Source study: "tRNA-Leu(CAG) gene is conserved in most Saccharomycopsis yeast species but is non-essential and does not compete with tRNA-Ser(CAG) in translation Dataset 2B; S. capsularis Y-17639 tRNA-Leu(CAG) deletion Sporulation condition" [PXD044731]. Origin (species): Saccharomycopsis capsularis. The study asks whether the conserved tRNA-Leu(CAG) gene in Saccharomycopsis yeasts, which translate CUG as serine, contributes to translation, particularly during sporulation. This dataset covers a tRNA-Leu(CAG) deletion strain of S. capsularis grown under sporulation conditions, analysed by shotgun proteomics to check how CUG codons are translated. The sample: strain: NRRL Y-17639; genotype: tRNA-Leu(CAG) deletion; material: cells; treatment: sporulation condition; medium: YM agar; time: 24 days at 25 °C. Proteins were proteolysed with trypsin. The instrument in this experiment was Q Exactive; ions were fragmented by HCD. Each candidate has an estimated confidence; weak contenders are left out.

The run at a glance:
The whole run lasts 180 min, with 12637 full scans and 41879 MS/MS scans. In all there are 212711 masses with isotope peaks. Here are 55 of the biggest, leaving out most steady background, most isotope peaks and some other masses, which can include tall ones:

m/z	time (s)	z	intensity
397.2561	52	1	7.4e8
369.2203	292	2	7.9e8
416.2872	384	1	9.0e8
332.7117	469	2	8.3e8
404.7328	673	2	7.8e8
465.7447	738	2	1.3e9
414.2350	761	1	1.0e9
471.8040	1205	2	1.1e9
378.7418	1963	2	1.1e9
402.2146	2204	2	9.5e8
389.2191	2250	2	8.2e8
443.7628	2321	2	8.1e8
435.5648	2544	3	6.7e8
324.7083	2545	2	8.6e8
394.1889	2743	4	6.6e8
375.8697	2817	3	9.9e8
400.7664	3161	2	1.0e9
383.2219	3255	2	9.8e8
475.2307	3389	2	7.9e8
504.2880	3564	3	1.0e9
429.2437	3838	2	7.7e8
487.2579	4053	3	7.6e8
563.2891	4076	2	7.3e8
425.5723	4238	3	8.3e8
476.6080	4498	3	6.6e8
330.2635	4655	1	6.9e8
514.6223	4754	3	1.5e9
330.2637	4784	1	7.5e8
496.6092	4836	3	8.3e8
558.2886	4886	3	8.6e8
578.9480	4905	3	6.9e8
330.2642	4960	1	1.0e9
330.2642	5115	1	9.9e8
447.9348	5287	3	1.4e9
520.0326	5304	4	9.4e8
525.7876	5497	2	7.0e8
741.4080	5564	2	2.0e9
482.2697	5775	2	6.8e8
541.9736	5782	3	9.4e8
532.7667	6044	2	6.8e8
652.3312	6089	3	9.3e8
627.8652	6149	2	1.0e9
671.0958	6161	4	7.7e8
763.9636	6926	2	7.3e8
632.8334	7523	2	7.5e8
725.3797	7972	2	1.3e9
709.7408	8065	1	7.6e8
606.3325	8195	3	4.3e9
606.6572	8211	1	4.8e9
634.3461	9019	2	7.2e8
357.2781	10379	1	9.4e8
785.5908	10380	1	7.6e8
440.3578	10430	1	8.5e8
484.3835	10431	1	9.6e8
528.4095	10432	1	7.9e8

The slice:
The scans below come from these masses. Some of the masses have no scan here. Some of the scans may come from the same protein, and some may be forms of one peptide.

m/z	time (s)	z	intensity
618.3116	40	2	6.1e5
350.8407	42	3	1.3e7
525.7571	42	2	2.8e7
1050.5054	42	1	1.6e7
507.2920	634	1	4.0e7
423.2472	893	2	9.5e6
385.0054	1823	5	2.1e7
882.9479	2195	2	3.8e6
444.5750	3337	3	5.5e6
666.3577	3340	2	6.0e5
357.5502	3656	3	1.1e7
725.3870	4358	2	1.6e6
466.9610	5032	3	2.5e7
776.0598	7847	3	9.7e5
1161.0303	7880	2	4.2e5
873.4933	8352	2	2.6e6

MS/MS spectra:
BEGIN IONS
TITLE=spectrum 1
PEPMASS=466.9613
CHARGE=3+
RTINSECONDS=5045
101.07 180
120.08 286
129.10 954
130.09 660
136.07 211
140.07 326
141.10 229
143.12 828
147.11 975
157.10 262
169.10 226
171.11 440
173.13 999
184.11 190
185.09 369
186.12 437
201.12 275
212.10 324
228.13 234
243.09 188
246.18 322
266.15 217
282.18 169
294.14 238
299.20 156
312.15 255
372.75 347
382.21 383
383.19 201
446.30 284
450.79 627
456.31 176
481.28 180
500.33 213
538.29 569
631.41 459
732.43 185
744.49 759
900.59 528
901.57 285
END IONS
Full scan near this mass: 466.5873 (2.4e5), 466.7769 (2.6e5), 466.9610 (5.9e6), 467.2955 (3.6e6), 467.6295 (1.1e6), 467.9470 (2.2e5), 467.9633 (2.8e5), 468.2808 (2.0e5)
Match: QTVAVGVIK(cam)SIVK (0.90)
Source protein: Elongation factor 1-alpha (DASC09_009800, A0AAV5QFD5, Saccharomycopsis crataegensis)
Explained peaks:
147.11 y1
246.18 y2
446.30 y4
631.41 y5
744.49 y6
372.75 y6++
900.59 y8
450.79 y8++
500.33 y9++
129.10 y1-H2O
130.09 y1-NH3
212.10 b2-H2O
312.15 b3-NH3
382.21 b4-H2O
383.19 b4-NH3
481.28 b5-H2O
538.29 b6-H2O
101.07 a1
143.12 internal-VA-CO
157.10 internal-VG
171.11 internal-VA
173.13 internal-TV-CO
201.12 internal-TV
228.13 internal-AVG
299.20 internal-IK(cam)

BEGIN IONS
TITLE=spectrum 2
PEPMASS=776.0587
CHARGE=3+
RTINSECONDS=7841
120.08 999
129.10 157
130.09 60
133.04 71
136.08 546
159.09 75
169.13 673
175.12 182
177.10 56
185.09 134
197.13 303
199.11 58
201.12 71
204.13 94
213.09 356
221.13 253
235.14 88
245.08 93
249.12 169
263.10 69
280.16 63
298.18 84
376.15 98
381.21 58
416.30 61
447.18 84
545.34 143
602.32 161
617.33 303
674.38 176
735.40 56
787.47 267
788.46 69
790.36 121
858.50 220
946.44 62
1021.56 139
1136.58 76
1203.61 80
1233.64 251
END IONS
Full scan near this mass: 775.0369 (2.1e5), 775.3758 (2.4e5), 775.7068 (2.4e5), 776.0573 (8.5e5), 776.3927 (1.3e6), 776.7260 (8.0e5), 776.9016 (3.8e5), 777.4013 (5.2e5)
Match: PVTTFDEVGFPDYALEEIKR (0.99)
Source protein: ATP-dependent RNA helicase DBP2 (DASC09_062590, A0AAV5QVD8, Saccharomycopsis crataegensis)
Explained peaks:
175.12 y1
416.30 y3
545.34 y4
674.38 y5
787.47 y6
858.50 y7
1021.56 y8
1136.58 y9
1233.64 y10
617.33 y10++
197.13 b2
298.18 b3
790.36 b7
946.44 b9
280.16 b3-H2O
381.21 b4-H2O
169.13 a2
185.09 internal-PD-CO
201.12 internal-VT
213.09 internal-PD
221.13 internal-TF-CO
245.08 internal-DE
249.12 internal-TF
263.10 internal-FD
376.15 internal-PDY
447.18 internal-PDYA
120.08 F immonium
136.08 Y immonium

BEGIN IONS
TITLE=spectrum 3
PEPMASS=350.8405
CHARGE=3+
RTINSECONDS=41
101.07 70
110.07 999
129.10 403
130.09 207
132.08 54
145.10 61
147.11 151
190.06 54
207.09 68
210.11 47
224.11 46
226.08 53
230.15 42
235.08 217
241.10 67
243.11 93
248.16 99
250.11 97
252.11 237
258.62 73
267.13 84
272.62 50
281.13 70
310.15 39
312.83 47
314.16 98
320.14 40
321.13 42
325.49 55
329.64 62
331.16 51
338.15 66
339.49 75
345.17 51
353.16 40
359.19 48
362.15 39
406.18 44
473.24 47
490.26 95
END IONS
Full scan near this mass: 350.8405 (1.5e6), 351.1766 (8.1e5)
Match: NHTAHNQTK (0.99)
Source protein: 60S ribosomal protein L29 (DASC09_057830, A0AAV5QVA6, Saccharomycopsis crataegensis)
Explained peaks:
147.11 y1
248.16 y2
490.26 y4
314.16 y5++
312.83 y8+++
252.11 b2
353.16 b3
281.13 b5++
338.15 b6++
129.10 y1-H2O
130.09 y1-NH3
230.15 y2-H2O
359.19 y3-NH3
473.24 y4-NH3
235.08 b2-NH3
406.18 b4-H2O
272.62 b5-NH3++
329.64 b6-NH3++
224.11 a2
345.17 precursor-NH3+++
243.11 internal-NQ
310.15 internal-HTA
101.07 Q immonium
110.07 H immonium

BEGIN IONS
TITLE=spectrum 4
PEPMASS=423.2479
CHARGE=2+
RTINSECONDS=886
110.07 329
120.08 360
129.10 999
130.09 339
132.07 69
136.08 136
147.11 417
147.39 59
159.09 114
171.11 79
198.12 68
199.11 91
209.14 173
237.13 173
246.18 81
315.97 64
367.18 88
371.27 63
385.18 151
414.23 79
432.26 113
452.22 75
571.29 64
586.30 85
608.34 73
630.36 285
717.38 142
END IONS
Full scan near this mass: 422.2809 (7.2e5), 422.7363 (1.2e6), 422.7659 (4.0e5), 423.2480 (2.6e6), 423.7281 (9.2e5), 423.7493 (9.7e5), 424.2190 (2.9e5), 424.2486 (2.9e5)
Match: KSPTWVK (0.99)
Source protein: Small ribosomal subunit protein uS9m (DASC09_023880, A0AAV5QJV5, Saccharomycopsis crataegensis)
Explained peaks:
147.11 y1
246.18 y2
432.26 y3
630.36 y5
717.38 y6
414.23 b4
129.10 y1-H2O
130.09 y1-NH3
198.12 b2-H2O
199.11 b2-NH3
367.18 internal-PTW-H2O
385.18 internal-PTW
159.09 W immonium

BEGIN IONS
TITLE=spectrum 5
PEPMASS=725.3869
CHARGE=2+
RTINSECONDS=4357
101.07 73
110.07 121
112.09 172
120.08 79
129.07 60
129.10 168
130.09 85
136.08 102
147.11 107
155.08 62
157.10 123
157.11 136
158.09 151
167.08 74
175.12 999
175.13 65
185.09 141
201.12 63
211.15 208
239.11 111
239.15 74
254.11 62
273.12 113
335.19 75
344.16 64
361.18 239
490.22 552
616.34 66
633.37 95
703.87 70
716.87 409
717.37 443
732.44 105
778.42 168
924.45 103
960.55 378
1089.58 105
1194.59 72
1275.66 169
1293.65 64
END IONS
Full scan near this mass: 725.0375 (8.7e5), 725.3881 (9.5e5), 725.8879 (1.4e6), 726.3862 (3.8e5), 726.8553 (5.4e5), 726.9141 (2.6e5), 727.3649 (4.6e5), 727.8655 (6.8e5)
Match: RVTYLVLDEADR (0.99)
Source protein: ATP-dependent RNA helicase DBP2 (DASC09_062590, A0AAV5QVD8, Saccharomycopsis crataegensis)
Explained peaks:
175.12 y1
361.18 y3
490.22 y4
1194.59 y10
1293.65 y11
633.37 b5
732.44 b6
960.55 b8
1089.58 b9
1275.66 b11
157.11 y1-H2O
158.09 y1-NH3
273.12 y2-NH3
344.16 y3-NH3
239.15 b2-NH3
616.34 b5-NH3
716.87 precursor-NH3++
201.12 internal-VT
112.09 R-NH3 immonium
136.08 Y immonium
717.37 precursor-NH3++ iso1

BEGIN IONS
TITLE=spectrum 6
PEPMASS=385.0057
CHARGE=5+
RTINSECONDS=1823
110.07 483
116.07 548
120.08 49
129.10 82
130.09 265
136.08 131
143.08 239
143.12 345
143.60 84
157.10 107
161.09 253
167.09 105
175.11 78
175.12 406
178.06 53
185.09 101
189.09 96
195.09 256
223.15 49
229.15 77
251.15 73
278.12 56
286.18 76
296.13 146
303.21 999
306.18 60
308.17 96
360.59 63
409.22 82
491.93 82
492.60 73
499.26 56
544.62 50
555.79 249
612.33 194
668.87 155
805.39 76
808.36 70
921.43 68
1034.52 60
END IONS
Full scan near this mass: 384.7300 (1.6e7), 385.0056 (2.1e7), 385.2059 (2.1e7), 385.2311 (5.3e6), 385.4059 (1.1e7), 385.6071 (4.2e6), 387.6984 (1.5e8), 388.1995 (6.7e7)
Match: STTTGHLIYK(me)C(cam)GGIDKR (0.75); else STTTGHLIYKC(cam)GGID(me)KR (0.10)
The fragments leave the site open.
Source protein: Elongation factor 1-alpha (DASC09_009800, A0AAV5QFD5, Saccharomycopsis crataegensis)
Explained peaks (first sequence):
175.12 y1
303.21 y2
805.39 y7
555.79 y9++
612.33 y10++
668.87 y11++
491.93 y12+++
544.62 y14+++
189.09 b2
286.18 y2-NH3
143.60 y2-NH3++
161.09 a2
167.09 internal-GH-CO
195.09 internal-GH
223.15 internal-HL-CO
251.15 internal-HL
278.12 internal-TGH-H2O
296.13 internal-TGH
306.18 internal-YK(me)
308.17 internal-GHL
409.22 internal-TGHL
110.07 H immonium
136.08 Y immonium

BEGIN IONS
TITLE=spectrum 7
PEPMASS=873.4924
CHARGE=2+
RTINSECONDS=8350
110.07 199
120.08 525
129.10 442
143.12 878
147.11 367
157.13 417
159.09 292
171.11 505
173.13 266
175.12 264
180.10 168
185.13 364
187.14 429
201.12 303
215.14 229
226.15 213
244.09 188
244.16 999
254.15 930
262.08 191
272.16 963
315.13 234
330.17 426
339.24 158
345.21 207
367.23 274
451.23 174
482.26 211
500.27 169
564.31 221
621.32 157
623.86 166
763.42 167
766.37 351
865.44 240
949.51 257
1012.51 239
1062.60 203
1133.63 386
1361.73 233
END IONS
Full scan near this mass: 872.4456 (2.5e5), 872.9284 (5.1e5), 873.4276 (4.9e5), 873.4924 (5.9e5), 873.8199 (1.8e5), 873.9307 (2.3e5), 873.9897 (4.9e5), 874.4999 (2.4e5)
Match: GITIDIALWK(me)FETPK (0.85)
Source protein: Elongation factor 1-alpha (DASC09_009800, A0AAV5QFD5, Saccharomycopsis crataegensis)
Explained peaks:
147.11 y1
244.16 y2
345.21 y3
621.32 y5
763.42 y6
949.51 y7
1062.60 y8
1133.63 y9
623.86 y10++
1361.73 y11
171.11 b2
272.16 b3
500.27 b5
129.10 y1-H2O
226.15 y2-H2O
254.15 b3-H2O
367.23 b4-H2O
482.26 b5-H2O
143.12 a2
157.13 internal-IA-CO
185.13 internal-IA
187.14 internal-IT-CO
215.14 internal-IT
330.17 internal-TID
120.08 F immonium
159.09 W immonium

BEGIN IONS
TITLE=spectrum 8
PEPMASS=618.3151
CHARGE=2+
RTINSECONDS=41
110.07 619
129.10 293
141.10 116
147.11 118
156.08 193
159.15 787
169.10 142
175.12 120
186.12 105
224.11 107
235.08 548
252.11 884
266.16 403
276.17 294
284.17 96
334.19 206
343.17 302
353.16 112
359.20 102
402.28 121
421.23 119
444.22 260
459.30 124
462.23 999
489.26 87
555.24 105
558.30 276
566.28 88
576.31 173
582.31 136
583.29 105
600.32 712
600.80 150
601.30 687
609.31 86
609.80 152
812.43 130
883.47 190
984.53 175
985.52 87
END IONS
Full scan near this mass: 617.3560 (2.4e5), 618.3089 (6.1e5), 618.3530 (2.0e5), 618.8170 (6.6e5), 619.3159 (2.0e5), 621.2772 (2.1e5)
Match: NHTAHNQTK(cam)K (0.30); else NHTAH(cam)NQTKK (0.10)
The fragments leave the site open.
Source protein: 60S ribosomal protein L29 (DASC09_057830, A0AAV5QVA6, Saccharomycopsis crataegensis), if the peptide is right
Explained peaks (first sequence):
147.11 y1
812.43 y6
883.47 y7
984.53 y8
252.11 b2
353.16 b3
129.10 y1-H2O
235.08 b2-NH3
224.11 a2
609.31 precursor-H2O++
609.80 precursor-NH3++
110.07 H immonium

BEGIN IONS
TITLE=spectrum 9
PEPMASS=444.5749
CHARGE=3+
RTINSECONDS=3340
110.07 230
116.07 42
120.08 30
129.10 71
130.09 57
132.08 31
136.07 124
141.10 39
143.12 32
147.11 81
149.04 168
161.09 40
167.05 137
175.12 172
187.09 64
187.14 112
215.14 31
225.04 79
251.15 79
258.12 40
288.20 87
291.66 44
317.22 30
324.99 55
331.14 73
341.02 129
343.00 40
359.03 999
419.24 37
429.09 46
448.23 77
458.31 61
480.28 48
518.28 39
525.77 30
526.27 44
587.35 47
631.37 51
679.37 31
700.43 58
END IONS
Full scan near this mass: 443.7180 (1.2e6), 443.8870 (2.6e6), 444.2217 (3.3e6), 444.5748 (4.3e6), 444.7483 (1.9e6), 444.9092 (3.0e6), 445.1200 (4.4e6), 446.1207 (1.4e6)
Match: APLHYAAQYGLK (0.99)
Source protein: Glycerophosphocholine phosphodiesterase (DASC09_014960, A0AAV5QHR8, Saccharomycopsis crataegensis)
Explained peaks:
147.11 y1
317.22 y3
480.28 y4
679.37 y6
525.77 y9++
419.24 b4
291.66 b5++
129.10 y1-H2O
130.09 y1-NH3
141.10 a2
110.07 H immonium
136.07 Y immonium

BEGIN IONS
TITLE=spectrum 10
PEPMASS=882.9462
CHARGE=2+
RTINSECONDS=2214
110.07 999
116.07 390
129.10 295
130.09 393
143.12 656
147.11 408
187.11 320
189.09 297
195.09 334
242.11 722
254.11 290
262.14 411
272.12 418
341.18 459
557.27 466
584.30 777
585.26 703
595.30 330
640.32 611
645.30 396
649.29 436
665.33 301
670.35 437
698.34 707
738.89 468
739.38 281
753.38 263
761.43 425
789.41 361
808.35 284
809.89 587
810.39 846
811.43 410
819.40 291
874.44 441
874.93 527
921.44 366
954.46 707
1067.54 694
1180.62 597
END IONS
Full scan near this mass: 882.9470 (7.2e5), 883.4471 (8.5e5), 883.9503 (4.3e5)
Match: STTTGHLIYK(me)C(cam)GGIDK (0.40)
Source protein: Elongation factor 1-alpha (DASC09_009800, A0AAV5QFD5, Saccharomycopsis crataegensis), if the peptide is right
Explained peaks:
147.11 y1
262.14 y2
649.29 y6
954.46 y8
1067.54 y9
1180.62 y10
189.09 b2
585.26 b6
698.34 b7
811.43 b8
809.89 b15++
129.10 y1-H2O
130.09 y1-NH3
272.12 b3-H2O
557.27 a6
670.35 a7
874.44 precursor-NH3++
195.09 internal-GH
110.07 H immonium
810.39 b15++ iso1
874.93 precursor-NH3++ iso1

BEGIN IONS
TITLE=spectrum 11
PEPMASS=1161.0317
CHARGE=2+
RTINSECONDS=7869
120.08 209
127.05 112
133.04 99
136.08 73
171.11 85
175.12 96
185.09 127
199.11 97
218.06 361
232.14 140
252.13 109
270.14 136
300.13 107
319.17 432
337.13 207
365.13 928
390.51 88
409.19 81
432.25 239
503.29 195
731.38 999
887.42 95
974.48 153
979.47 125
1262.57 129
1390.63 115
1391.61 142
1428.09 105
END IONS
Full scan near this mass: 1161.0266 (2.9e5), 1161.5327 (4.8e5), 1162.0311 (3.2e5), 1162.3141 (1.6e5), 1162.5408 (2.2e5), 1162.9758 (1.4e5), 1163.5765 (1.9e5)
Match: C(cam)GFPSPTAIQC(cam)QGWPMALSGR (0.99)
Source protein: ATP-dependent RNA helicase DBP2 (DASC09_062590, A0AAV5QVD8, Saccharomycopsis crataegensis)
Explained peaks:
175.12 y1
232.14 y2
319.17 y3
432.25 y4
503.29 y5
731.38 y7
974.48 y9
1262.57 y11
1390.63 y12
218.06 b2
365.13 b3
133.04 a1
337.13 a3
171.11 internal-PT-CO
185.09 internal-PS
199.11 internal-PT
252.13 internal-PTA-H2O
270.14 internal-PTA
300.13 internal-PMA
120.08 F immonium

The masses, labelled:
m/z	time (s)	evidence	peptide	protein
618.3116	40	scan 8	NHTAHNQTK(cam)K (only a guess)	60S ribosomal protein L29 (A0AAV5QVA6), if the peptide is right
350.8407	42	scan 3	NHTAHNQTK	60S ribosomal protein L29 (A0AAV5QVA6)
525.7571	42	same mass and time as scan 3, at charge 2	NHTAHNQTK	60S ribosomal protein L29 (A0AAV5QVA6)
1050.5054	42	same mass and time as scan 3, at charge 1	NHTAHNQTK	60S ribosomal protein L29 (A0AAV5QVA6)
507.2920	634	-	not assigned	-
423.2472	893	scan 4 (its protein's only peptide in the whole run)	KSPTWVK	Small ribosomal subunit protein uS9m (A0AAV5QJV5) (rests on one peptide)
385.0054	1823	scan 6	STTTGHLIYK(me)C(cam)GGIDKR (site uncertain)	Elongation factor 1-alpha (A0AAV5QFD5)
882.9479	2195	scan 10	STTTGHLIYK(me)C(cam)GGIDK (only a guess)	Elongation factor 1-alpha (A0AAV5QFD5), if the peptide is right
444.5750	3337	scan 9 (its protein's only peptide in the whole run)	APLHYAAQYGLK	Glycerophosphocholine phosphodiesterase (A0AAV5QHR8) (rests on one peptide)
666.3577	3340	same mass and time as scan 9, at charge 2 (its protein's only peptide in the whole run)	APLHYAAQYGLK	Glycerophosphocholine phosphodiesterase (A0AAV5QHR8) (rests on one peptide)
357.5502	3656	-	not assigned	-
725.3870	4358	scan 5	RVTYLVLDEADR	ATP-dependent RNA helicase DBP2 (A0AAV5QVD8)
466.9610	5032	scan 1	QTVAVGVIK(cam)SIVK	Elongation factor 1-alpha (A0AAV5QFD5)
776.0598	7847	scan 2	PVTTFDEVGFPDYALEEIKR	ATP-dependent RNA helicase DBP2 (A0AAV5QVD8)
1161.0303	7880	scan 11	C(cam)GFPSPTAIQC(cam)QGWPMALSGR	ATP-dependent RNA helicase DBP2 (A0AAV5QVD8)
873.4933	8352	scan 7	GITIDIALWK(me)FETPK	Elongation factor 1-alpha (A0AAV5QFD5)

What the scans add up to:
- Scans 1, 6 and 7: 3 peptides of Elongation factor 1-alpha (DASC09_009800, A0AAV5QFD5, Saccharomycopsis crataegensis). These scans cover residues 21-37, 70-84 and 429-441 of its 459 residues. Scan 10 may belong here too.
- Scans 2, 5 and 11: 3 peptides of ATP-dependent RNA helicase DBP2 (DASC09_062590, A0AAV5QVD8, Saccharomycopsis crataegensis). These scans cover residues 133-173 and 282-293 of its 562 residues.